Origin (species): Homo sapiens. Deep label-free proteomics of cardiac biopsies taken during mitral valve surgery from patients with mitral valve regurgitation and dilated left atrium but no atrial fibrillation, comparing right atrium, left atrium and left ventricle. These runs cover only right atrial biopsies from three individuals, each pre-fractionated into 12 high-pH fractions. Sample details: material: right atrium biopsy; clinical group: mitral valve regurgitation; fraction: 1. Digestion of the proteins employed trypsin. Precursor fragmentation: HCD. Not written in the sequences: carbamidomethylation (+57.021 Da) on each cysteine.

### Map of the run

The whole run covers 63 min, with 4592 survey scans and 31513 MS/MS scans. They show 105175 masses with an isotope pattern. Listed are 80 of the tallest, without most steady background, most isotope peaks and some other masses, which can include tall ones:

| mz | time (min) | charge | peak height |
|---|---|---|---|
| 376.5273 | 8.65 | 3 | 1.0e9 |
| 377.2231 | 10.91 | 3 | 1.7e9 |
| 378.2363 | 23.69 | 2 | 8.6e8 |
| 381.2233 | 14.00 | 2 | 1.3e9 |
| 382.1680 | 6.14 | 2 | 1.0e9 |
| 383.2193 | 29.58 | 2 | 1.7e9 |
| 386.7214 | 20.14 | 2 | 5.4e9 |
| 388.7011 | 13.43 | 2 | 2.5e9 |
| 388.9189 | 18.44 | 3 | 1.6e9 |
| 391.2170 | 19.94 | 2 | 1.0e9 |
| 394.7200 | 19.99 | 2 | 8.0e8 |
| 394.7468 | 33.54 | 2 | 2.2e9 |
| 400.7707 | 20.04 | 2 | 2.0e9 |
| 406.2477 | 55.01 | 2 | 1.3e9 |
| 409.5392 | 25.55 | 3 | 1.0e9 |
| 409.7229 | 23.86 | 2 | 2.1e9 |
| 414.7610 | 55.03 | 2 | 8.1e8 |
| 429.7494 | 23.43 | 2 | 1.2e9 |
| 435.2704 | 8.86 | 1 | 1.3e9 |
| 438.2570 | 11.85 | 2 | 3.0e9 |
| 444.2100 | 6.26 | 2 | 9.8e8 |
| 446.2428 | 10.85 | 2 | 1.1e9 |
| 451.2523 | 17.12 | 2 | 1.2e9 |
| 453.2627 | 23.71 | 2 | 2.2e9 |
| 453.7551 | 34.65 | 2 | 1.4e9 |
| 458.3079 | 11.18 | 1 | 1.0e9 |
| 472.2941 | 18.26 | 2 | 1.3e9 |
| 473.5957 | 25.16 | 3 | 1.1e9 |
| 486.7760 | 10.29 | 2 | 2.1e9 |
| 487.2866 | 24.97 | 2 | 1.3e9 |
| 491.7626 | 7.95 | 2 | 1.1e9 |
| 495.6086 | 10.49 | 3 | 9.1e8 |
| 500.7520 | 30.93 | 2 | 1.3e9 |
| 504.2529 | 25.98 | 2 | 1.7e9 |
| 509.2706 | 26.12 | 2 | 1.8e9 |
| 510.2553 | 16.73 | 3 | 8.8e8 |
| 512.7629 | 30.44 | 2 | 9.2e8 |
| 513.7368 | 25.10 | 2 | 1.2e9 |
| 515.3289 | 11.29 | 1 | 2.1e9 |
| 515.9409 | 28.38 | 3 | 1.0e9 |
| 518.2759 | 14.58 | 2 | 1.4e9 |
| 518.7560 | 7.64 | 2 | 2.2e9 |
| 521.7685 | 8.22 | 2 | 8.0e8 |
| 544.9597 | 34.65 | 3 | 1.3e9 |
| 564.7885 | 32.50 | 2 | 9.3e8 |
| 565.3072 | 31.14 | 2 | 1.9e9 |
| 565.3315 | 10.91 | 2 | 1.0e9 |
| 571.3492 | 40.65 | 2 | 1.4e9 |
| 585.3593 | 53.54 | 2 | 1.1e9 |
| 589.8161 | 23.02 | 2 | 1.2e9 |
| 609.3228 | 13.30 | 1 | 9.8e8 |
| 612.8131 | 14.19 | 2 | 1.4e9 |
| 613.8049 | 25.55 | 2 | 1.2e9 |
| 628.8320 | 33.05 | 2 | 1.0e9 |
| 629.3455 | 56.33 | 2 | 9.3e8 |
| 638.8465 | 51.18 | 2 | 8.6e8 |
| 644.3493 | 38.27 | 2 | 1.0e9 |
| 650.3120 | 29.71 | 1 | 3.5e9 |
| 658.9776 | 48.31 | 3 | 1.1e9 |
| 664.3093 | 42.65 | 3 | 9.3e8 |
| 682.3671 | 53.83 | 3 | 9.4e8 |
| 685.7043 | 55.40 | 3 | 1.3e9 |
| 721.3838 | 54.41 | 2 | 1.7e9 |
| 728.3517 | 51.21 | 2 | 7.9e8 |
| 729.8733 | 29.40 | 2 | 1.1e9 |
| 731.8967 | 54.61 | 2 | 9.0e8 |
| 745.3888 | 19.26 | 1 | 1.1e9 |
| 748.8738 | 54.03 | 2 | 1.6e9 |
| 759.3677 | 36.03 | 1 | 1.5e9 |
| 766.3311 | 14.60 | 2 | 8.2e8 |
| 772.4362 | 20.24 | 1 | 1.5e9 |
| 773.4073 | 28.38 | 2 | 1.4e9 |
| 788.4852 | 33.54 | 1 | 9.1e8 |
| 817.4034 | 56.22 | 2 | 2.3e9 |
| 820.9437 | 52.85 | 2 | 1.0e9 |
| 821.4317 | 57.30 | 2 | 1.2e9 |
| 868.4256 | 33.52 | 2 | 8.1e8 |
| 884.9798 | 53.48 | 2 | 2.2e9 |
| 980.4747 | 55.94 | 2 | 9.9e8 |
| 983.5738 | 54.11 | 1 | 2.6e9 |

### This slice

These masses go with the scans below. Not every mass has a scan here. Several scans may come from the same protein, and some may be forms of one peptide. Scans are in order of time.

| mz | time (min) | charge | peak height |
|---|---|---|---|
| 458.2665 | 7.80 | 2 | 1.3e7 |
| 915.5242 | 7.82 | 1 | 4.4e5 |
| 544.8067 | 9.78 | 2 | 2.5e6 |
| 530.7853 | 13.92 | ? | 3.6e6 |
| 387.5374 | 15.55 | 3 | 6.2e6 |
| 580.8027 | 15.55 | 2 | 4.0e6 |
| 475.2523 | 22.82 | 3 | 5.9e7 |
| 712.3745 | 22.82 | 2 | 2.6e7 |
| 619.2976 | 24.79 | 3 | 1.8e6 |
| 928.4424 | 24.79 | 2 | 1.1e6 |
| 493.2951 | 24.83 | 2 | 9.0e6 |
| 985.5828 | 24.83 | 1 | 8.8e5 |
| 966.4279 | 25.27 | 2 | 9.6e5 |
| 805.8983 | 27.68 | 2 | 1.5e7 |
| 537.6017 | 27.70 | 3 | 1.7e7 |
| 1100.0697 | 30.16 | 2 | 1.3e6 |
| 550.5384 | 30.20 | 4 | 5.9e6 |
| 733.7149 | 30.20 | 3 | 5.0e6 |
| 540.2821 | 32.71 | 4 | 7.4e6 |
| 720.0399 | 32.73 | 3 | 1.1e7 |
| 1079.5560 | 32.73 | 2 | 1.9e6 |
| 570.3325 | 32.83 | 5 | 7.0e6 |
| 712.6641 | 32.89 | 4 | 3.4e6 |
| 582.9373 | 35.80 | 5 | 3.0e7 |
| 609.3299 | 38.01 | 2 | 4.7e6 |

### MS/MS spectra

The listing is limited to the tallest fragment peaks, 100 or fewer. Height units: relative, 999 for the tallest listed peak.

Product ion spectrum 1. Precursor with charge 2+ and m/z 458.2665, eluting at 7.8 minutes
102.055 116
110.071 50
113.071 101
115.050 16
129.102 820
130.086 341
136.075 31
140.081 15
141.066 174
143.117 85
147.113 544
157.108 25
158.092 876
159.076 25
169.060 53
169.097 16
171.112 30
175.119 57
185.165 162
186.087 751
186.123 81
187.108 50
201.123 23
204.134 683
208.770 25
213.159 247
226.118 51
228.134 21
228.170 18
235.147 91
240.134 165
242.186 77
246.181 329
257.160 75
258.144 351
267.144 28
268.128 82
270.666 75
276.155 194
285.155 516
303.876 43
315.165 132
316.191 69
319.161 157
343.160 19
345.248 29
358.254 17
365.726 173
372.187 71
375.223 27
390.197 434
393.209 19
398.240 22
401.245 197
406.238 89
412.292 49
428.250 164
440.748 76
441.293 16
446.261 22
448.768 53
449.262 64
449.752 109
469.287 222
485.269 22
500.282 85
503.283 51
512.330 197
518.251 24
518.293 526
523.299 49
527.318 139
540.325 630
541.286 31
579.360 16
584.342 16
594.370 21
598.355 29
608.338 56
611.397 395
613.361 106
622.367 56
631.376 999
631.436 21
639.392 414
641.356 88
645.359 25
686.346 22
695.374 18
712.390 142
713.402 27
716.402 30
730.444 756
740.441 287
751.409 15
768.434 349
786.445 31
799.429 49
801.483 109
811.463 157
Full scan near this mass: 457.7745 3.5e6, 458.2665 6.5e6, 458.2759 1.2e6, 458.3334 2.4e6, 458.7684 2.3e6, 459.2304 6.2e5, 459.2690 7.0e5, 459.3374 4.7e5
Proposed sequence: NAVIKADGK
Estimated confidence: very high, 99%
Identified fragments: 129.102 (y1-H2O); 130.086 (y1-NH3); 143.117 (internal AV-CO); 147.113 (y1); 158.092 (a2); 169.060 (b2-NH3); 171.112 (internal AV); 185.165 (internal VI-CO); 186.087 (b2); 186.123 (y2-H2O); 187.108 (y2-NH3); 204.134 (y2); 213.159 (internal VI); 242.186 (internal IK); 257.160 (a3); 267.144 (b3-H2O); 268.128 (b3-NH3); 285.155 (b3); 315.165 (internal KAD); 316.191 (y6^2); 319.161 (y3); 365.726 (y7^2); 372.187 (y4-H2O); 390.197 (y4); 398.240 (b4); 401.245 (y8^2); 412.292 (internal AVIK); 428.250 (internal IKAD); 449.262 (precursor-H2O^2); 449.752 (precursor-NH3^2); 500.282 (y5-H2O); 518.293 (y5); 579.360 (b6-H2O); 613.361 (y6-H2O); 631.376 (y6); 695.374 (b7-NH3); 730.444 (y7); 751.409 (b8-H2O); 801.483 (y8)

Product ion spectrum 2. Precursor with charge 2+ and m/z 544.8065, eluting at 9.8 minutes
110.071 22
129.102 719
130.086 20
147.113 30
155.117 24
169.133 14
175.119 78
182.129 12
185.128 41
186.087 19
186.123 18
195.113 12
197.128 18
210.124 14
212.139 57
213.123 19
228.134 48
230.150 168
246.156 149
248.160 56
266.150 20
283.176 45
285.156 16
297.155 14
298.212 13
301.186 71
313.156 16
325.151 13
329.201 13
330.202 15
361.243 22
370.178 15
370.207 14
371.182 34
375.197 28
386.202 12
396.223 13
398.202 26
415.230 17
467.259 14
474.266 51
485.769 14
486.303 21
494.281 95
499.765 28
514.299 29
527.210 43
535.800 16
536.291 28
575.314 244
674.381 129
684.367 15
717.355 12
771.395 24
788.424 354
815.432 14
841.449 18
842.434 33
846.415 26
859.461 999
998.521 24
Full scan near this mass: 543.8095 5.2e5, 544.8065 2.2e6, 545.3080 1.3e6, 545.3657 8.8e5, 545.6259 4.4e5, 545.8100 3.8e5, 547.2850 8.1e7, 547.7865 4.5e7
Proposed sequence: TKANVTVEAR
Estimated confidence: very high, 99%
Identified fragments: 175.119 (y1); 186.087 (internal AN); 212.139 (b2-H2O); 213.123 (b2-NH3); 230.150 (b2); 246.156 (y2); 283.176 (b3-H2O); 285.156 (internal ANV); 301.186 (b3); 375.197 (y3); 386.202 (y7-NH3^2); 398.202 (b4-NH3); 415.230 (b4); 474.266 (y4); 485.769 (y9-NH3^2); 486.303 (a5); 494.281 (y9^2); 514.299 (b5); 535.800 (precursor-H2O^2); 536.291 (precursor-NH3^2); 575.314 (y5); 674.381 (y6); 771.395 (y7-NH3); 788.424 (y7); 841.449 (y8-H2O); 842.434 (y8-NH3); 859.461 (y8)

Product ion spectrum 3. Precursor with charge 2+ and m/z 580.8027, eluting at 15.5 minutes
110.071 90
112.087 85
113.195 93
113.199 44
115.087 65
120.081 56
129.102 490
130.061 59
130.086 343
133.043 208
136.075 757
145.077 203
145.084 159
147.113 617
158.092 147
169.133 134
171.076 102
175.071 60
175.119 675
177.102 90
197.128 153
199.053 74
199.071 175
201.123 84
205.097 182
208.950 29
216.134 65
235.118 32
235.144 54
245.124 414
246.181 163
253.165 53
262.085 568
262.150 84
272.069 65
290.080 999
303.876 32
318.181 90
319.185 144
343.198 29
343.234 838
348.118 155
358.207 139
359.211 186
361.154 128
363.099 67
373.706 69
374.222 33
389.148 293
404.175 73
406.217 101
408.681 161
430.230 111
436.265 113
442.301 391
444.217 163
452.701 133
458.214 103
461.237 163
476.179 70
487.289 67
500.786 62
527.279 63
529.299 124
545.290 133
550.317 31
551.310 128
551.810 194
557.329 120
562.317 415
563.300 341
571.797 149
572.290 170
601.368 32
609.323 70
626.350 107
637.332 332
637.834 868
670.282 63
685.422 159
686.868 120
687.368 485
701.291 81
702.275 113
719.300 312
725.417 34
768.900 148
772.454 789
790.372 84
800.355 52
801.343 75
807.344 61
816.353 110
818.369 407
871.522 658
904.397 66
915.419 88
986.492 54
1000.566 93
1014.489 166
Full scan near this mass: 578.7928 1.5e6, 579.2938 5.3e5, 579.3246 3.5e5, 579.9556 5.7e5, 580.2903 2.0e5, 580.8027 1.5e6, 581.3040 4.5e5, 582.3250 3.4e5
Proposed sequence: CEVSKDVPVK
Estimated confidence: very high, 99%
Identified fragments: 129.102 (y1-H2O); 130.086 (y1-NH3); 133.043 (a1); 147.113 (y1); 169.133 (internal VP-CO); 197.128 (internal VP); 216.134 (internal SK); 246.181 (y2); 262.085 (a2); 272.069 (b2-H2O); 290.080 (b2); 343.198 (internal KDV); 343.234 (y3); 361.154 (a3); 389.148 (b3); 430.230 (internal VSKD); 436.265 (y8^2); 442.301 (y4); 458.214 (b8^2); 476.179 (b4); 500.786 (y9^2); 557.329 (y5); 571.797 (precursor-H2O^2); 572.290 (precursor-NH3^2); 685.422 (y6); 701.291 (b6-H2O); 702.275 (b6-NH3); 719.300 (b6); 772.454 (y7); 790.372 (a7); 800.355 (b7-H2O); 801.343 (b7-NH3); 818.369 (b7); 871.522 (y8); 915.419 (b8); 986.492 (a9); 1000.566 (y9); 1014.489 (b9)

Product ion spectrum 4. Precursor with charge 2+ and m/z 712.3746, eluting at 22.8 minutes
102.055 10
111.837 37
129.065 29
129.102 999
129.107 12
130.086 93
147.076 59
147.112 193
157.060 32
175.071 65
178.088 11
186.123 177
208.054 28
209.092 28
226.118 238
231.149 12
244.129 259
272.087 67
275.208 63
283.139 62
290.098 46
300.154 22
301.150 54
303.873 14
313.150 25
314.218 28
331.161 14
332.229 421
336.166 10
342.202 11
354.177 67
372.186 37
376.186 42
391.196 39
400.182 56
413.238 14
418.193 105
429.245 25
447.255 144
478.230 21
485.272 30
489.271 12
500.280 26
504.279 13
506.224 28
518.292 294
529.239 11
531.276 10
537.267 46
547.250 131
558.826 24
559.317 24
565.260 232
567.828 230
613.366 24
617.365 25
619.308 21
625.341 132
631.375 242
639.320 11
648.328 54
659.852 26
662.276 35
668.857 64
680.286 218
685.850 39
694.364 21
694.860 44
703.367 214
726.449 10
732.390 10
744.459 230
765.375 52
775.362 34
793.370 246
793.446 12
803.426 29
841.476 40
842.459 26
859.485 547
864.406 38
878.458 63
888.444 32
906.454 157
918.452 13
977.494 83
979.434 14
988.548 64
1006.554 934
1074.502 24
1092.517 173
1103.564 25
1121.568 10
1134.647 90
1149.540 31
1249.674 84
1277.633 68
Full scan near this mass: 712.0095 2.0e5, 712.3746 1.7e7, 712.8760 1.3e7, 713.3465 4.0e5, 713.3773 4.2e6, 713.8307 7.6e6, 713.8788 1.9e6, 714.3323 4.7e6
Proposed sequence: SSDKFDIIADGKK
Estimated confidence: very high, 99%
Identified fragments: 129.102 (y1-H2O); 130.086 (y1-NH3); 147.076 (a2); 147.112 (y1); 157.060 (b2-H2O); 175.071 (b2); 186.123 (internal GK); 244.129 (internal DK); 272.087 (b3-H2O); 275.208 (y2); 290.098 (b3); 300.154 (internal IAD); 301.150 (internal DGK); 313.150 (internal SDK-H2O); 314.218 (y3-H2O); 331.161 (internal SDK); 332.229 (y3); 342.202 (internal DII); 372.186 (internal ADGK); 376.186 (internal FDI); 391.196 (internal DKF); 400.182 (b4-H2O); 413.238 (internal DIIA); 418.193 (b4); 429.245 (y4-H2O); 447.255 (y4); 478.230 (internal SDKF); 489.271 (internal FDII); 500.280 (y5-H2O); 504.279 (internal KFDI); 506.224 (internal DKFD); 518.292 (y5); 537.267 (a5); 547.250 (b5-H2O); 558.826 (y10-H2O^2); 559.317 (y10-NH3^2); 565.260 (b5); 567.828 (y10^2); 613.366 (y6-H2O); 625.341 (y11^2); 631.375 (y6); 639.320 (b12^2); 659.852 (y12-H2O^2); 662.276 (b6-H2O); 668.857 (y12^2); 680.286 (b6); 703.367 (precursor-H2O^2); 726.449 (y7-H2O); 744.459 (y7); 765.375 (a7); 775.362 (b7-H2O); 793.370 (b7); 841.476 (y8-H2O); 842.459 (y8-NH3); 859.485 (y8); 878.458 (a8); 888.444 (b8-H2O); 906.454 (b8); 977.494 (b9); 988.548 (y9-H2O); 1006.554 (y9); 1074.502 (b10-H2O); 1092.517 (b10); 1134.647 (y10); 1149.540 (b11); 1249.674 (y11); 1277.633 (b12)

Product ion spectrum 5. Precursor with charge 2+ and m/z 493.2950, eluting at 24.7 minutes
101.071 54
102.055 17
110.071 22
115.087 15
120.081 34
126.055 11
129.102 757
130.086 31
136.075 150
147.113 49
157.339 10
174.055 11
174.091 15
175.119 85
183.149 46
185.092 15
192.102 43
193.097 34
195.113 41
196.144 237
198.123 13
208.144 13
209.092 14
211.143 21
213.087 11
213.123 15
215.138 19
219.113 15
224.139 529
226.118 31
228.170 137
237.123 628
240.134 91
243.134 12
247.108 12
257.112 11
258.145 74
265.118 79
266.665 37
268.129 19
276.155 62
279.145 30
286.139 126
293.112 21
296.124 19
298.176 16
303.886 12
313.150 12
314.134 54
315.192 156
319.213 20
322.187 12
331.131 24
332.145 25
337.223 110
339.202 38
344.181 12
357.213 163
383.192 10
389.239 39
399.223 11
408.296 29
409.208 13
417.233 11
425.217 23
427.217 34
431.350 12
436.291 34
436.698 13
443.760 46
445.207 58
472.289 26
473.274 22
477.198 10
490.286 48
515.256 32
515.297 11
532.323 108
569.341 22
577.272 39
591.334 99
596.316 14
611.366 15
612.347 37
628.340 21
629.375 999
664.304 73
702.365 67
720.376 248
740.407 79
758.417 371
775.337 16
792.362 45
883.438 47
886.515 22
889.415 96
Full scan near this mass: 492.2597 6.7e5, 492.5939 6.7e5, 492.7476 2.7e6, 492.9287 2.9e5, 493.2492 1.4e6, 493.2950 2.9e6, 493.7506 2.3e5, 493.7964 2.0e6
Proposed sequence: VKEPPIFR
Estimated confidence: very high, 99%
Identified fragments: 102.055 (imm. E); 120.081 (imm. F); 175.119 (y1); 211.143 (b2-NH3); 228.170 (b2); 266.665 (y4^2); 315.192 (y5^2); 322.187 (y2); 339.202 (b3-H2O); 357.213 (b3); 443.760 (y7^2); 515.297 (y4-NH3); 532.323 (y4); 612.347 (y5-NH3); 629.375 (y5); 740.407 (y6-H2O); 758.417 (y6); 886.515 (y7)
Probable second peptide in the scan: TYETTLEK [z=2] - 147.113 (y1); 265.118 (b2); 276.155 (y2); 389.239 (y3); 490.286 (y4); 591.334 (y5); 720.376 (y6); 883.438 (y7)

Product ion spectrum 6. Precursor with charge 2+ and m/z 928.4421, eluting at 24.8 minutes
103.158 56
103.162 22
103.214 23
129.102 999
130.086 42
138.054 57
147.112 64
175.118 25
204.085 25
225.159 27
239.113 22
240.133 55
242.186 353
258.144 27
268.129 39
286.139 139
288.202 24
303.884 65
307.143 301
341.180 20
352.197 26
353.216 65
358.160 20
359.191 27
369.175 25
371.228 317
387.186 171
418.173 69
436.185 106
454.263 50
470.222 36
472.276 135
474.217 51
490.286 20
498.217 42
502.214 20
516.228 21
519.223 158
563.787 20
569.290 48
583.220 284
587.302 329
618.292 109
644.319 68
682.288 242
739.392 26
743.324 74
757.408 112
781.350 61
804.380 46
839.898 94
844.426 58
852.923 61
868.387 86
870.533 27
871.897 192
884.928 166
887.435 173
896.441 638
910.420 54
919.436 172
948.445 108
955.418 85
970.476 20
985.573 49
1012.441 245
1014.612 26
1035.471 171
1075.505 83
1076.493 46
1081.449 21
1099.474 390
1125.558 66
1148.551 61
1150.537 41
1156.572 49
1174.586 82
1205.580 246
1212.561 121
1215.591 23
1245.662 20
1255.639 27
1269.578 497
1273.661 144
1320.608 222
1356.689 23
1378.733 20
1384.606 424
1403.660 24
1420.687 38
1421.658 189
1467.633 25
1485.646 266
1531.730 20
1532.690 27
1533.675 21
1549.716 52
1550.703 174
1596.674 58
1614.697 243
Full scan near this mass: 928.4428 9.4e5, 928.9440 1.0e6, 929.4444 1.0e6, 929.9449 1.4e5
Proposed sequence: LKETN[Deamidated]GLSGSSVVM[Oxidation]ECK
Estimated confidence: very high, 99%
Identified fragments: 129.102 (y1-H2O); 130.086 (y1-NH3); 147.112 (y1); 225.159 (b2-NH3); 240.133 (internal KE-H2O); 242.186 (b2); 258.144 (internal KE); 286.139 (internal N[Deamidated]GL); 307.143 (y2); 341.180 (internal KET-H2O); 353.216 (b3-H2O); 359.191 (internal KET); 371.228 (b3); 387.186 (internal TN[Deamidated]GL); 418.173 (y3-H2O); 436.185 (y3); 454.263 (b4-H2O); 472.276 (b4); 474.217 (internal KETN[Deamidated]); 519.223 (y4-CH4SO); 569.290 (b5-H2O); 583.220 (y4); 587.302 (b5); 618.292 (y5-CH4SO); 644.319 (b6); 682.288 (y5); 739.392 (b7-H2O); 743.324 (y14^2); 757.408 (b7); 781.350 (y6); 839.898 (y16-CH4SO^2); 868.387 (y7); 871.897 (y16^2); 896.441 (precursor-CH4SO^2); 919.436 (precursor-H2O^2); 948.445 (y9-CH4SO); 955.418 (y8); 970.476 (b10-H2O); 1012.441 (y9); 1035.471 (y10-CH4SO); 1099.474 (y10); 1148.551 (y11-CH4SO); 1156.572 (b12-H2O); 1174.586 (b12); 1205.580 (y12-CH4SO); 1212.561 (y11); 1245.662 (a13); 1255.639 (b13-H2O); 1269.578 (y12); 1273.661 (b13); 1320.608 (y13-CH4SO); 1356.689 (b14-CH4SO); 1384.606 (y13); 1403.660 (b14-NH3); 1420.687 (b14); 1421.658 (y14-CH4SO); 1467.633 (y14-H2O); 1485.646 (y14); 1531.730 (b15-H2O); 1550.703 (y15-CH4SO); 1596.674 (y15-H2O); 1614.697 (y15)

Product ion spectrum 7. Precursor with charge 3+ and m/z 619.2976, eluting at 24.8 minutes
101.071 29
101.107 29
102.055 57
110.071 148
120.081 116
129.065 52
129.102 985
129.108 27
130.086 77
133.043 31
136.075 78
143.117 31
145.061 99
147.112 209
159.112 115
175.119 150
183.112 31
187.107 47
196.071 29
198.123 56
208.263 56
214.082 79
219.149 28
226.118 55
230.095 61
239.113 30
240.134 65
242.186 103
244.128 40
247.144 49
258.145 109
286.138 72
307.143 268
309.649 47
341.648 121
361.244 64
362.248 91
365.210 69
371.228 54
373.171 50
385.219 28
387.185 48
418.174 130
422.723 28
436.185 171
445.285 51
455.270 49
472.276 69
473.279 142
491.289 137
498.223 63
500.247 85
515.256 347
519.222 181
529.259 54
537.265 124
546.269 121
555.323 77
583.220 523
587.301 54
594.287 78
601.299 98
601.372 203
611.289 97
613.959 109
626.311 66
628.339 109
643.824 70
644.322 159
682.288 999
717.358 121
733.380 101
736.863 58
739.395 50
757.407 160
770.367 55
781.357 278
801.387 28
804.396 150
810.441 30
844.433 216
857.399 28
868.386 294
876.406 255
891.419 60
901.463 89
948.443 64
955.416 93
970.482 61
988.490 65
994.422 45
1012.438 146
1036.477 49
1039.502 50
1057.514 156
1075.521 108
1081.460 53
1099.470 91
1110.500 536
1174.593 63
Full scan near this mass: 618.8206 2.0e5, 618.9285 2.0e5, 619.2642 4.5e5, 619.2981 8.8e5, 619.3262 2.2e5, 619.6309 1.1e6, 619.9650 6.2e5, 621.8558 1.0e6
Same neutral mass as scan 6, at another charge and at about the same time. Recurring here: scan 6's y3, y4, y5, y6, y7, y8, y9 and y10.
Proposed sequence: LKETN[Deamidated]GLSGSSVVM[Oxidation]ECK
Estimated confidence: very high, 99%
Identified fragments: 101.107 (imm. K); 102.055 (imm. E); 129.102 (y1-H2O); 130.086 (y1-NH3); 133.043 (imm. C(cam)); 145.061 (internal SG); 147.112 (y1); 159.112 (internal SV-CO); 187.107 (internal SV); 240.134 (internal KE-H2O); 242.186 (b2); 258.145 (internal KE); 286.138 (internal N[Deamidated]GL); 307.143 (y2); 309.649 (y5-CH4SO^2); 341.648 (y5^2); 371.228 (b3); 373.171 (internal N[Deamidated]GLS); 387.185 (internal TN[Deamidated]GL); 418.174 (y3-H2O); 422.723 (b8^2); 436.185 (y3); 472.276 (b4); 519.222 (y4-CH4SO); 529.259 (b11-H2O^2); 583.220 (y4); 587.301 (b5); 626.311 (b6-H2O); 644.322 (b6); 682.288 (y5); 717.358 (y6-CH4SO); 739.395 (b7-H2O); 757.407 (b7); 781.357 (y6); 804.396 (y7-CH4SO); 844.433 (b8); 868.386 (y7); 891.419 (y8-CH4SO); 901.463 (b9); 948.443 (y9-CH4SO); 955.416 (y8); 970.482 (b10-H2O); 988.490 (b10); 994.422 (y9-H2O); 1012.438 (y9); 1057.514 (b11-H2O); 1075.521 (b11); 1081.460 (y10-H2O); 1099.470 (y10); 1174.593 (b12)

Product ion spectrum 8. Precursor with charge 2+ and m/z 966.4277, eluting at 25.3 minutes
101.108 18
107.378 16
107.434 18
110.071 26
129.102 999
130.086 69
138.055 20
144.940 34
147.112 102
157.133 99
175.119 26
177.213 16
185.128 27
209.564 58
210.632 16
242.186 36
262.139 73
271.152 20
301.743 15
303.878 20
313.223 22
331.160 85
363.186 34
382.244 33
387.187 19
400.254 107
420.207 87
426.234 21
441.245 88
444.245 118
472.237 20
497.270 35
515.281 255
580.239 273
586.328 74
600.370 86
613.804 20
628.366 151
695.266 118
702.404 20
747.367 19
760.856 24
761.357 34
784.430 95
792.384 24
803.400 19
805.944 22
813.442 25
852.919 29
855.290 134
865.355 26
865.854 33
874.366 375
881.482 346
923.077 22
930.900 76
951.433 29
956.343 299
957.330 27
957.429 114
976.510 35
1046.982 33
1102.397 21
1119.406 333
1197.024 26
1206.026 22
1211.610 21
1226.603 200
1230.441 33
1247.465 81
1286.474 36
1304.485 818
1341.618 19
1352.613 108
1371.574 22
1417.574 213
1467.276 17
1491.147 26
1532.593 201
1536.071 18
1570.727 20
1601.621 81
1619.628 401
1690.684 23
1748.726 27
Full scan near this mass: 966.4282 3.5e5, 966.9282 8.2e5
Proposed sequence: ALKSDIGQYTCDCGTDK
Estimated confidence: very high, 99%
Identified fragments: 101.108 (imm. K); 129.102 (y1-H2O); 130.086 (y1-NH3); 147.112 (y1); 157.133 (a2); 185.128 (b2); 242.186 (internal LK); 262.139 (y2); 313.223 (b3); 331.160 (internal KSD); 363.186 (y3); 382.244 (b4-H2O); 400.254 (b4); 420.207 (y4); 444.245 (internal LKSD); 497.270 (b5-H2O); 515.281 (b5); 580.239 (y5); 600.370 (a6); 628.366 (b6); 695.266 (y6); 813.442 (b8); 855.290 (y7); 865.355 (y15-H2O^2); 865.854 (y15-NH3^2); 874.366 (y15^2); 930.900 (y16^2); 956.343 (y8); 957.429 (precursor-H2O^2); 976.510 (b9); 1119.406 (y9); 1230.441 (y10-NH3); 1247.465 (y10); 1286.474 (y11-H2O); 1304.485 (y11); 1352.613 (b12); 1417.574 (y12); 1532.593 (y13); 1601.621 (y14-H2O); 1619.628 (y14)

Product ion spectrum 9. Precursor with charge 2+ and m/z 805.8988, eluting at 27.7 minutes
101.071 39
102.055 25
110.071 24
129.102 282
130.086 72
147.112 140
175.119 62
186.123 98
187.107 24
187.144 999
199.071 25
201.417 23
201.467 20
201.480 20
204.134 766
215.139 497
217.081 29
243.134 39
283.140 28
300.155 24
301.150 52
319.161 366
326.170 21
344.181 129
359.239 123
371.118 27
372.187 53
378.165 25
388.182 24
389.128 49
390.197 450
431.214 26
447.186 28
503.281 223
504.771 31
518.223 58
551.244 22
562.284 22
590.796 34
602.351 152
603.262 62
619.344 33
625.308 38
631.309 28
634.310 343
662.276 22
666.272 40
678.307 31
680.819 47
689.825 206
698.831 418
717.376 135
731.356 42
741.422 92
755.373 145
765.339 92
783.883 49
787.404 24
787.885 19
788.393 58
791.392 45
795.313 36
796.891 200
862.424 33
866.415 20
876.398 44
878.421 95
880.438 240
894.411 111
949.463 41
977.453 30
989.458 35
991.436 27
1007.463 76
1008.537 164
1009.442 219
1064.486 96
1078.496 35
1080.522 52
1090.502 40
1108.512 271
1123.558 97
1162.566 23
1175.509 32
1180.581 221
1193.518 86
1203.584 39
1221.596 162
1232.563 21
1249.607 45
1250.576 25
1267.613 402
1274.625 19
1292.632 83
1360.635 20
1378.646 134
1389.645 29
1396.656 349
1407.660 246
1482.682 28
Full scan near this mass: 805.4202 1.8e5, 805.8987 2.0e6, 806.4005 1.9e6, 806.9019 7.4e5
Proposed sequence: TLESGDKYDVIADGK
Estimated confidence: very high, 99%
Identified fragments: 102.055 (imm. E); 129.102 (y1-H2O); 130.086 (y1-NH3); 147.112 (y1); 186.123 (y2-H2O); 187.107 (y2-NH3); 187.144 (a2); 199.071 (internal ES-H2O); 204.134 (y2); 215.139 (b2); 217.081 (internal ES); 243.134 (internal LE); 300.155 (internal IAD); 301.150 (y3-H2O); 319.161 (y3); 326.170 (b3-H2O); 344.181 (b3); 372.187 (y4-H2O); 378.165 (internal YDV); 388.182 (internal SGDK); 389.128 (internal ESGD); 390.197 (y4); 431.214 (b4); 503.281 (y5); 504.771 (y9^2); 562.284 (y10^2); 590.796 (y11^2); 602.351 (y6); 603.262 (b6); 625.308 (y12-H2O^2); 634.310 (y12^2); 689.825 (y13-H2O^2); 698.831 (y13^2); 717.376 (y7); 731.356 (b7); 755.373 (y14^2); 796.891 (precursor-H2O^2); 862.424 (y8-H2O); 880.438 (y8); 894.411 (b8); 991.436 (b9-H2O); 1008.537 (y9); 1009.442 (b9); 1080.522 (a10); 1090.502 (b10-H2O); 1108.512 (b10); 1123.558 (y10); 1162.566 (y11-H2O); 1180.581 (y11); 1203.584 (b11-H2O); 1221.596 (b11); 1249.607 (y12-H2O); 1250.576 (y12-NH3); 1267.613 (y12); 1274.625 (b12-H2O); 1292.632 (b12); 1378.646 (y13-H2O); 1389.645 (b13-H2O); 1396.656 (y13); 1407.660 (b13)

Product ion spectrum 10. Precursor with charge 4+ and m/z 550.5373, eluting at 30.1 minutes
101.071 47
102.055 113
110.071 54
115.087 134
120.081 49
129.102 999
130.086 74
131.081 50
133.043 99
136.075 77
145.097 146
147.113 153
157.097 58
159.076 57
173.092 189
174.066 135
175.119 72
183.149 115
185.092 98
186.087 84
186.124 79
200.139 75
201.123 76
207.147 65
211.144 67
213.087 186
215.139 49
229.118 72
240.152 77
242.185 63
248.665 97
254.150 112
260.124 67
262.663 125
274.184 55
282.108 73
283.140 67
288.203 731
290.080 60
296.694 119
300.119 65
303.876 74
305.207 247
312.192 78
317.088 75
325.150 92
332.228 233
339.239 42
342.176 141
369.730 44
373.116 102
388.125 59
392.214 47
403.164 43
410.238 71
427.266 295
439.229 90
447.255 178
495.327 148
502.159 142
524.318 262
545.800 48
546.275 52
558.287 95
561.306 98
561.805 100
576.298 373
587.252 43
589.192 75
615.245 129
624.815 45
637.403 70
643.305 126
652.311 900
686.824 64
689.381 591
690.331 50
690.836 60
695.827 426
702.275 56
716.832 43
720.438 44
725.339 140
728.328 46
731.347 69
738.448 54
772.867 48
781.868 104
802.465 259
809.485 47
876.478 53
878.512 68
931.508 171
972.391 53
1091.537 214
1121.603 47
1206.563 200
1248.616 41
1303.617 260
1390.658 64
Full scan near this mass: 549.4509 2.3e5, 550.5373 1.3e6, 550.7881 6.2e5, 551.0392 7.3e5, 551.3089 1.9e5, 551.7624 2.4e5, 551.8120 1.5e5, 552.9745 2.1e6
Proposed sequence: LKGQPLTASPDCEIIEDGKK
Estimated confidence: very high, 99%
Identified fragments: 101.071 (imm. Q); 102.055 (imm. E); 129.102 (y1-H2O); 130.086 (y1-NH3); 131.081 (internal AS-CO); 133.043 (imm. C(cam)); 145.097 (internal TA-CO); 147.113 (y1); 157.097 (internal SP-CO); 159.076 (internal AS); 173.092 (internal TA); 183.149 (internal PL-CO); 185.092 (internal SP); 186.087 (internal GQ); 186.124 (internal KG); 211.144 (internal PL); 213.087 (internal PD); 215.139 (internal LT); 242.185 (b2); 254.150 (b5-NH3^2); 260.124 (internal TAS); 262.663 (b5^2); 282.108 (internal SPD-H2O); 283.140 (internal GQP); 290.080 (internal CE); 300.119 (internal SPD); 312.192 (internal PLT); 332.228 (y3); 369.730 (b7^2); 373.116 (internal PDC); 403.164 (internal CEI); 410.238 (b4-NH3); 427.266 (b4); 447.255 (y4); 502.159 (internal PDCE); 524.318 (b5); 545.800 (b11-H2O^2); 546.275 (y9^2); 558.287 (y5-H2O); 576.298 (y5); 615.245 (internal PDCEI); 637.403 (b6); 643.305 (y11-H2O^2); 652.311 (y11^2); 686.824 (y12-H2O^2); 689.381 (y6); 690.331 (b13-H2O^2); 690.836 (b13-H2O^2 isotope); 695.827 (y12^2); 720.438 (b7-H2O); 728.328 (internal PDCEII); 731.347 (y13^2); 738.448 (b7); 772.867 (y14-H2O^2); 781.868 (y14^2); 802.465 (y7); 809.485 (b8); 878.512 (b9-H2O); 931.508 (y8); 1091.537 (y9); 1206.563 (y10); 1303.617 (y11); 1390.658 (y12)

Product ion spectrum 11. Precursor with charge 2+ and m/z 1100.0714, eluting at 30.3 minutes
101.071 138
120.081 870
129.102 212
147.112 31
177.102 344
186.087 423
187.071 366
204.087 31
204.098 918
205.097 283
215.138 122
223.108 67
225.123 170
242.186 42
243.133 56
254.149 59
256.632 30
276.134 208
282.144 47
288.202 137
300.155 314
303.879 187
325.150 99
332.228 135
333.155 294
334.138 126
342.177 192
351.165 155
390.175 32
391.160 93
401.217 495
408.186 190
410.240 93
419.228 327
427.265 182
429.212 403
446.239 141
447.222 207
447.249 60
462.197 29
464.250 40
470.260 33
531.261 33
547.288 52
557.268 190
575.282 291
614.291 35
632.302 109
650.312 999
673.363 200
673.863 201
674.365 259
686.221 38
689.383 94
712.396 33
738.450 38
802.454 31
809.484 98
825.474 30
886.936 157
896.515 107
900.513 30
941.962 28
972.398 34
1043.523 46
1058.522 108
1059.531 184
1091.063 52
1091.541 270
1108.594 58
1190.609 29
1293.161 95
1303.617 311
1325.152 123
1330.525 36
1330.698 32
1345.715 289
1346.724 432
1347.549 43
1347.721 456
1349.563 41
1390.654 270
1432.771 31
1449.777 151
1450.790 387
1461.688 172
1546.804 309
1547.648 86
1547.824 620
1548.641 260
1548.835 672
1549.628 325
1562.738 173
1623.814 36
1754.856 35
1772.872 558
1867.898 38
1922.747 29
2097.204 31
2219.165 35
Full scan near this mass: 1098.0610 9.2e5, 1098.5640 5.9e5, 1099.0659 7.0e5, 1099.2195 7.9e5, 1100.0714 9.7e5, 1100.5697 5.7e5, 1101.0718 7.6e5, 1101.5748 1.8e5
The same neutral mass as scan 10, in a different charge state and at about the same time. Recurring here: scan 10's y1, y3, y4, y6, y7, y9, y11 and y12.
Proposed sequence: LKGQPLTASPDCEIIEDGKK
Estimated confidence: very high, 99%
Identified fragments: 101.071 (imm. Q); 129.102 (y1-H2O); 147.112 (y1); 242.186 (b2); 332.228 (y3); 410.240 (b4-NH3); 427.265 (b4); 447.249 (y4); 689.383 (y6); 738.450 (b7); 802.454 (y7); 809.484 (b8); 886.936 (y16^2); 896.515 (b9); 941.962 (y17-H2O^2); 1043.523 (y19^2); 1091.063 (precursor-H2O^2); 1091.541 (y9); 1108.594 (b11); 1303.617 (y11); 1390.654 (y12); 1461.688 (y13); 1562.738 (y14); 1623.814 (b15); 1754.856 (y16-H2O); 1772.872 (y16); 1867.898 (b17)

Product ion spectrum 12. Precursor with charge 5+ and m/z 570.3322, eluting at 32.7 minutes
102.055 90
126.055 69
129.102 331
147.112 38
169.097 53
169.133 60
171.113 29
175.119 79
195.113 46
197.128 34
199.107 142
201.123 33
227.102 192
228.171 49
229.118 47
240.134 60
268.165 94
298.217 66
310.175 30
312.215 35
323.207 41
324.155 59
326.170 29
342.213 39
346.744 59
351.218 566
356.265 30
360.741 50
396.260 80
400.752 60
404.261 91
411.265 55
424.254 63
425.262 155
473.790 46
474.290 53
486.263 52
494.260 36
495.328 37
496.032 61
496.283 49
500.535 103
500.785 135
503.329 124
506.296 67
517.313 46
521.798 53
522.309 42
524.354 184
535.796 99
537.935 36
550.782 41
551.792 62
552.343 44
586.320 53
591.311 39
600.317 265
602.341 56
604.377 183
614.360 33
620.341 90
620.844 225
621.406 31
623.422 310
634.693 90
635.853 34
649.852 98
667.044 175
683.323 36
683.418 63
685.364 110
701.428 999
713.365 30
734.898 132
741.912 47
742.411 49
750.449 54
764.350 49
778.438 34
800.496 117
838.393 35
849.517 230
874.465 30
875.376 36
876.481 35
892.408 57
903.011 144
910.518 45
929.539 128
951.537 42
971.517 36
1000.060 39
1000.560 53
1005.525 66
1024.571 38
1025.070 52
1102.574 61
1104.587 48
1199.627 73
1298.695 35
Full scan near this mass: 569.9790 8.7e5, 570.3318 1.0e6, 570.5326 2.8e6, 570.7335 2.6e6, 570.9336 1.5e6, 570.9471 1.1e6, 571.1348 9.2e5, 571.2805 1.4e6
Proposed sequence: VKKPAVPEPPPPKPVEEVEVPTVTKR
Estimated confidence: very high, 99%
Identified fragments: 102.055 (imm. E); 169.097 (internal PA); 169.133 (internal VP-CO); 171.113 (internal AV); 175.119 (y1); 195.113 (internal PP); 197.128 (internal VP); 199.107 (internal PT); 201.123 (internal TV); 227.102 (internal PE); 228.171 (b2); 229.118 (internal VE); 268.165 (internal PAV); 312.215 (b6^2); 323.207 (internal PPK); 324.155 (internal PEP); 326.170 (internal VPE); 342.213 (y6-H2O^2); 351.218 (y6^2); 356.265 (b3); 360.741 (b7^2); 396.260 (internal KPAV); 400.752 (y7^2); 404.261 (y3); 425.262 (b8^2); 473.790 (b9^2); 474.290 (b9^2 isotope); 494.260 (internal PAVPE); 503.329 (y4); 506.296 (y9-NH3^2); 517.313 (internal PPPPK); 524.354 (b5); 591.311 (internal PAVPEP); 602.341 (y16^3); 604.377 (y5); 614.360 (internal PPPPKP); 623.422 (b6); 634.693 (y17^3); 667.044 (y18^3); 683.323 (internal PVEEVE); 683.418 (b13^2); 701.428 (y6); 741.912 (y13^2); 742.411 (y20^3); 800.496 (y7); 849.517 (b8); 903.011 (y16^2); 910.518 (b17^2); 929.539 (y8); 951.537 (y17^2); 1000.060 (y18^2); 1000.560 (y18^2 isotope); 1024.571 (b19^2); 1025.070 (b19^2 isotope); 1104.587 (y20-NH3^2)

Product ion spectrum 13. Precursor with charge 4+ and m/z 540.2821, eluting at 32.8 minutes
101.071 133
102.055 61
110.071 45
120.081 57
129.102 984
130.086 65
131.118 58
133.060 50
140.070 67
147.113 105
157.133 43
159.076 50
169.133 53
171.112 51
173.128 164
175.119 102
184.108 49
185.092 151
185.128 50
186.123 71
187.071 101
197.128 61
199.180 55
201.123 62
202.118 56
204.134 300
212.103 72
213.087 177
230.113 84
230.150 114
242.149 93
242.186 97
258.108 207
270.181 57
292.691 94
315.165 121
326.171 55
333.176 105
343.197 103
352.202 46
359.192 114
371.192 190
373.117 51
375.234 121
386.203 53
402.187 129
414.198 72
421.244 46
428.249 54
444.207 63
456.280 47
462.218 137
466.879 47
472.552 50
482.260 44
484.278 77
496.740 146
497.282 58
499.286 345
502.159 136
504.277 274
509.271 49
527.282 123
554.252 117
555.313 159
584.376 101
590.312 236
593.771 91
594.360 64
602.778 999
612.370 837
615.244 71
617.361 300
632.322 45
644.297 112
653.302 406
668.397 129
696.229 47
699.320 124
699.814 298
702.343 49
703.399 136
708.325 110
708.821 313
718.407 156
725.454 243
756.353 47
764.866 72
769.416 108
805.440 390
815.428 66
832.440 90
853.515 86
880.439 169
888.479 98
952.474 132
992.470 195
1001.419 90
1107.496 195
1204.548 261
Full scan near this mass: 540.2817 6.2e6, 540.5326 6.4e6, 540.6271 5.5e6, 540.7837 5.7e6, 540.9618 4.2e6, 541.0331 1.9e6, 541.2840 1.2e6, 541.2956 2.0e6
Proposed sequence: LKGEALLQTPDCEIKEEGK
Estimated confidence: very high, 99%
Identified fragments: 101.071 (imm. Q); 102.055 (imm. E); 129.102 (y1-H2O); 130.086 (y1-NH3); 147.113 (y1); 157.133 (internal AL-CO); 159.076 (internal GE-CO); 185.092 (internal PD-CO); 185.128 (internal AL); 186.123 (y2-H2O); 187.071 (internal GE); 202.118 (internal QT-CO); 204.134 (y2); 212.103 (internal QT-H2O); 213.087 (internal PD); 230.113 (internal QT); 242.149 (internal LQ); 242.186 (b2); 258.108 (internal GEA); 315.165 (y3-H2O); 333.176 (y3); 343.197 (y6-H2O^2); 352.202 (y6^2); 371.192 (internal GEAL); 373.117 (internal PDC); 386.203 (internal KGEA); 402.187 (y10^3); 428.249 (b4); 444.207 (y4-H2O); 456.280 (internal LLQT); 462.218 (y4); 482.260 (b5-NH3); 496.740 (y8^2); 499.286 (b5); 502.159 (internal PDCE); 554.252 (y9^2); 584.376 (a6); 590.312 (y5); 593.771 (y10-H2O^2); 594.360 (b6-H2O); 602.778 (y10^2); 612.370 (b6); 615.244 (internal PDCEI); 644.297 (y11-H2O^2); 653.302 (y11^2); 703.399 (y6); 708.325 (y12-H2O^2); 708.821 (y12-NH3^2); 725.454 (b7); 764.866 (y13-H2O^2); 832.440 (y7); 853.515 (b8); 992.470 (y8); 1107.496 (y9); 1204.548 (y10)
Probable second peptide in the scan: TKEPVIM[Oxidation]STLETVR [z=3] - 175.119 (y1); 230.150 (b2); 359.192 (b3); 375.234 (y3); 504.277 (y4); 555.313 (b5); 617.361 (y5); 668.397 (b6); 718.407 (y6); 805.440 (y7); 815.428 (b7); 952.474 (y8)

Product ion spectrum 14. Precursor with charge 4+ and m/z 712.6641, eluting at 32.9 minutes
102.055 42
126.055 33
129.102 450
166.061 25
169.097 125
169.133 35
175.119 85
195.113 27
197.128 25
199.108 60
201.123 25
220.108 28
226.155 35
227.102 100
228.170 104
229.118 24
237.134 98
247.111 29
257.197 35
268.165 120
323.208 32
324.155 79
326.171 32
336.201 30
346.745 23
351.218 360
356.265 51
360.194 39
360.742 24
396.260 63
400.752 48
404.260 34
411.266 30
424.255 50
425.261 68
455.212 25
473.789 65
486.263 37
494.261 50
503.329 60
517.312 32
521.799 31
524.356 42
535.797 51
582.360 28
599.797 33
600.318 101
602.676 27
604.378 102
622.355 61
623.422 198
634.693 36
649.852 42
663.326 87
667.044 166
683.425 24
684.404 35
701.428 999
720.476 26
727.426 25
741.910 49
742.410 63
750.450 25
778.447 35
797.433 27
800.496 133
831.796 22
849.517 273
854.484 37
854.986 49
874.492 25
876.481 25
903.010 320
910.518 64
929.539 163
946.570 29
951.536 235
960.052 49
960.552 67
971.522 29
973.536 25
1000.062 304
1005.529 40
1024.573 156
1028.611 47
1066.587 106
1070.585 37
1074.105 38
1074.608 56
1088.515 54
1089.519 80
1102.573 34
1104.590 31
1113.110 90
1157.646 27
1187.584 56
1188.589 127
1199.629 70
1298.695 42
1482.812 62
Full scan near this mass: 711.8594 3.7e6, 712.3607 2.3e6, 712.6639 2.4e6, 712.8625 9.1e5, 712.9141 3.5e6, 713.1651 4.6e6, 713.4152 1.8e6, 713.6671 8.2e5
The same neutral mass as scan 12, at another charge and at about the same time. The peaks in common include that scan's y8, y13^2, y16^2, y17^2, y17^3, y18^2, y18^3 and y20^3.
Proposed sequence: VKKPAVPEPPPPKPVEEVEVPTVTKR
Estimated confidence: very high, 99%
Identified fragments: 102.055 (imm. E); 169.097 (internal PA); 169.133 (internal VP-CO); 175.119 (y1); 195.113 (internal PP); 197.128 (internal VP); 199.108 (internal PT); 201.123 (internal TV); 226.155 (internal KP); 227.102 (internal PE); 228.170 (b2); 229.118 (internal VE); 257.197 (internal KK); 268.165 (internal PAV); 323.208 (internal PPK); 324.155 (internal PEP); 326.171 (internal VPE); 351.218 (y6^2); 356.265 (b3); 360.742 (b7^2); 396.260 (internal KPAV); 400.752 (y7^2); 404.260 (y3); 425.261 (b8^2); 455.212 (internal PVEE); 473.789 (b9^2); 494.261 (internal PAVPE); 503.329 (y4); 517.312 (internal PPPPK); 524.356 (b5); 604.378 (y5); 623.422 (b6); 634.693 (y17^3); 667.044 (y18^3); 684.404 (y6-NH3); 701.428 (y6); 720.476 (b7); 741.910 (y13^2); 742.410 (y20^3); 800.496 (y7); 849.517 (b8); 854.484 (y15^2); 854.986 (y15^2 isotope); 903.010 (y16^2); 910.518 (b17^2); 929.539 (y8); 946.570 (b9); 951.536 (y17^2); 960.052 (b18^2); 960.552 (b18^2 isotope); 1000.062 (y18^2); 1024.573 (b19^2); 1028.611 (y9); 1074.105 (b20^2); 1074.608 (b20^2 isotope); 1104.590 (y20-NH3^2); 1113.110 (y20^2); 1157.646 (y10); 1482.812 (y13)

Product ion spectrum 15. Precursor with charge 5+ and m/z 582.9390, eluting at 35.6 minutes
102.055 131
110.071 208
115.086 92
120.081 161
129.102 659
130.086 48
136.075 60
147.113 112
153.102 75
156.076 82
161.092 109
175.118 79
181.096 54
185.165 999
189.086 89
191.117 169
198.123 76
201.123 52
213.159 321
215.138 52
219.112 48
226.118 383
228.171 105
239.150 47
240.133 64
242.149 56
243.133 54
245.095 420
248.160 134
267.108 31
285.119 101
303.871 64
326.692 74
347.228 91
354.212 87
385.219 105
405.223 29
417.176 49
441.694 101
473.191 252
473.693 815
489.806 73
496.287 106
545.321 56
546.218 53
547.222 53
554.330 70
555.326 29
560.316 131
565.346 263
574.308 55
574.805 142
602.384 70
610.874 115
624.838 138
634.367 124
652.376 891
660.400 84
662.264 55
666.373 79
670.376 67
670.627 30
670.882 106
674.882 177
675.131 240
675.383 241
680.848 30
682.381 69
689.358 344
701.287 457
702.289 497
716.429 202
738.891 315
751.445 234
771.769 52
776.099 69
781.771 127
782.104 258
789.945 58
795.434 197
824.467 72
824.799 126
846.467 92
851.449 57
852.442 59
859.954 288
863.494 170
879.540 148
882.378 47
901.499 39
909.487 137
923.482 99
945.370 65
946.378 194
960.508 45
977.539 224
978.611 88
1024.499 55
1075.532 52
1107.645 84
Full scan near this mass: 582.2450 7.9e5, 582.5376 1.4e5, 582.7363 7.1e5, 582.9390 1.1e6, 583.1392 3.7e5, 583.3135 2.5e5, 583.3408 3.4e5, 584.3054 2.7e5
Proposed sequence: IVPQKPSRTPVQEEVIEVKVPAVHTK picked at isotope +2
Estimated confidence: very high, 99%
Identified fragments: 102.055 (imm. E); 110.071 (imm. H); 129.102 (y1-H2O); 130.086 (y1-NH3); 147.113 (y1); 185.165 (a2); 213.159 (b2); 248.160 (y2); 326.692 (y6^2); 354.212 (internal PQK); 385.219 (y3); 405.223 (internal PAVH); 489.806 (y9^2); 545.321 (y10-H2O^2); 554.330 (y10^2); 555.326 (y5); 610.874 (y11^2); 634.367 (y6-H2O); 652.376 (y6); 660.400 (y12^2); 751.445 (y7); 781.771 (y21^3); 782.104 (y21^3 isotope); 795.434 (b14^2); 824.467 (y22^3); 824.799 (y22^3 isotope); 879.540 (y8); 978.611 (y9); 1107.645 (y10)

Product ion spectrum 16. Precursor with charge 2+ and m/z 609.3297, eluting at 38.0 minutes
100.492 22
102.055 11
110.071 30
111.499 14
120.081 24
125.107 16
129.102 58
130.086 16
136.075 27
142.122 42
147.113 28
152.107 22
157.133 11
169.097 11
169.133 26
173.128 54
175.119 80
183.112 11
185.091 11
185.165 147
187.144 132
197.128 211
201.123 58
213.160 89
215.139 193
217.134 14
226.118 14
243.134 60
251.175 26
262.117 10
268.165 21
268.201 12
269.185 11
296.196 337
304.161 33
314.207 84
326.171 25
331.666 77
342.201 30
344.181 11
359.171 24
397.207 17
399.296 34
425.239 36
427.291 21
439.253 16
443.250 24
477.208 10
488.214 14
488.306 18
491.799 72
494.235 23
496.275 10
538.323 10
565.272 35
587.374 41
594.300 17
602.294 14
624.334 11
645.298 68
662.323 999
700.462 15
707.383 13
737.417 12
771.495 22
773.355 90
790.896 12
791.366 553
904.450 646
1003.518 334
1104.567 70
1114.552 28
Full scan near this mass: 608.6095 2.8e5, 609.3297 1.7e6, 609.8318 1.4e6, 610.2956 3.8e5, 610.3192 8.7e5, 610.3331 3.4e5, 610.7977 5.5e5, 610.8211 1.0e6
Proposed sequence: LTVIEPAW[Trp->Kynurenin]ER
Estimated confidence: high, 90%
Identified fragments: 102.055 (imm. E); 169.097 (internal PA); 173.128 (internal TV-CO); 175.119 (y1); 183.112 (internal TV-H2O); 185.165 (internal VI-CO); 187.144 (a2); 197.128 (b2-H2O); 201.123 (internal TV); 213.160 (internal VI); 215.139 (b2); 243.134 (internal IE); 262.117 (internal AW[Trp->Kynurenin]); 296.196 (b3-H2O); 304.161 (y2); 314.207 (b3); 331.666 (y5^2); 342.201 (internal VIE); 359.171 (internal PAW[Trp->Kynurenin]); 399.296 (a4); 427.291 (b4); 439.253 (internal VIEP); 443.250 (internal TVIE); 477.208 (y3-NH3); 488.214 (internal EPAW[Trp->Kynurenin]); 494.235 (y3); 538.323 (b5-H2O); 565.272 (y4); 645.298 (y5-NH3); 662.323 (y5); 773.355 (y6-H2O); 791.366 (y6); 904.450 (y7); 1003.518 (y8); 1104.567 (y9)

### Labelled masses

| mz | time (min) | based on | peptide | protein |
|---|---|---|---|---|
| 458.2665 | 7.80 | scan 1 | NAVIKADGK | TTN |
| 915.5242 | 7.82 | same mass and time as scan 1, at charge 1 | NAVIKADGK | TTN |
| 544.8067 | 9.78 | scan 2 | TKANVTVEAR | TTN |
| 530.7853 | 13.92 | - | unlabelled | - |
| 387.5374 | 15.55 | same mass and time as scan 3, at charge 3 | CEVSKDVPVK | TTN |
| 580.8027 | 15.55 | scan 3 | CEVSKDVPVK | TTN |
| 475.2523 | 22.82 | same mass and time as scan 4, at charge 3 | SSDKFDIIADGKK | TTN |
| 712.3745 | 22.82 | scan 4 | SSDKFDIIADGKK | TTN |
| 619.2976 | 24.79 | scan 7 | LKETN[Deamidated]GLSGSSVVM[Oxidation]ECK | TTN |
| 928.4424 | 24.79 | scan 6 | LKETN[Deamidated]GLSGSSVVM[Oxidation]ECK | TTN |
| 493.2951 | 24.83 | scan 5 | VKEPPIFR | TTN |
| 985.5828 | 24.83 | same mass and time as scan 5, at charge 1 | VKEPPIFR | TTN |
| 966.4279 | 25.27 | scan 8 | ALKSDIGQYTCDCGTDK | TTN |
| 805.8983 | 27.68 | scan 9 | TLESGDKYDVIADGK | TTN |
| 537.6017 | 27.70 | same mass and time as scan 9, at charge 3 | TLESGDKYDVIADGK | TTN |
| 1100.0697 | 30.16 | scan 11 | LKGQPLTASPDCEIIEDGKK | TTN |
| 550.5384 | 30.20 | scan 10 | LKGQPLTASPDCEIIEDGKK | TTN |
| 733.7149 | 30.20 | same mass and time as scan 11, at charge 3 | LKGQPLTASPDCEIIEDGKK | TTN |
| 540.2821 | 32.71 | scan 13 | LKGEALLQTPDCEIKEEGK | TTN |
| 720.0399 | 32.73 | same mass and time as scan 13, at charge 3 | LKGEALLQTPDCEIKEEGK | TTN |
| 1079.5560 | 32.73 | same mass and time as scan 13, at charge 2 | LKGEALLQTPDCEIKEEGK | TTN |
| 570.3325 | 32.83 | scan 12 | VKKPAVPEPPPPKPVEEVEVPTVTKR | TTN |
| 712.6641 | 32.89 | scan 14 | VKKPAVPEPPPPKPVEEVEVPTVTKR | TTN |
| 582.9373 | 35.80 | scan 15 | IVPQKPSRTPVQEEVIEVKVPAVHTK picked at isotope +2 | TTN |
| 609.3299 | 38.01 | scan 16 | LTVIEPAW[Trp->Kynurenin]ER | TTN |

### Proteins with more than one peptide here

- Scans 1, 2, 3, 4, 5, 6, 7, 8, 9, 10, 11, 12, 13, 14, 15 and 16: 13 peptides of Titin (TTN, Q8WZ42). These scans cover residues 8322-8329, 8615-8631, 9667-9676, 10140-10165, 11899-11924, 12453-12465, 12611-12620, 12667-12676, 12712-12731, 12989-12997, 13006-13022, 13068-13086 and 13517-13531 of its 34350 residues.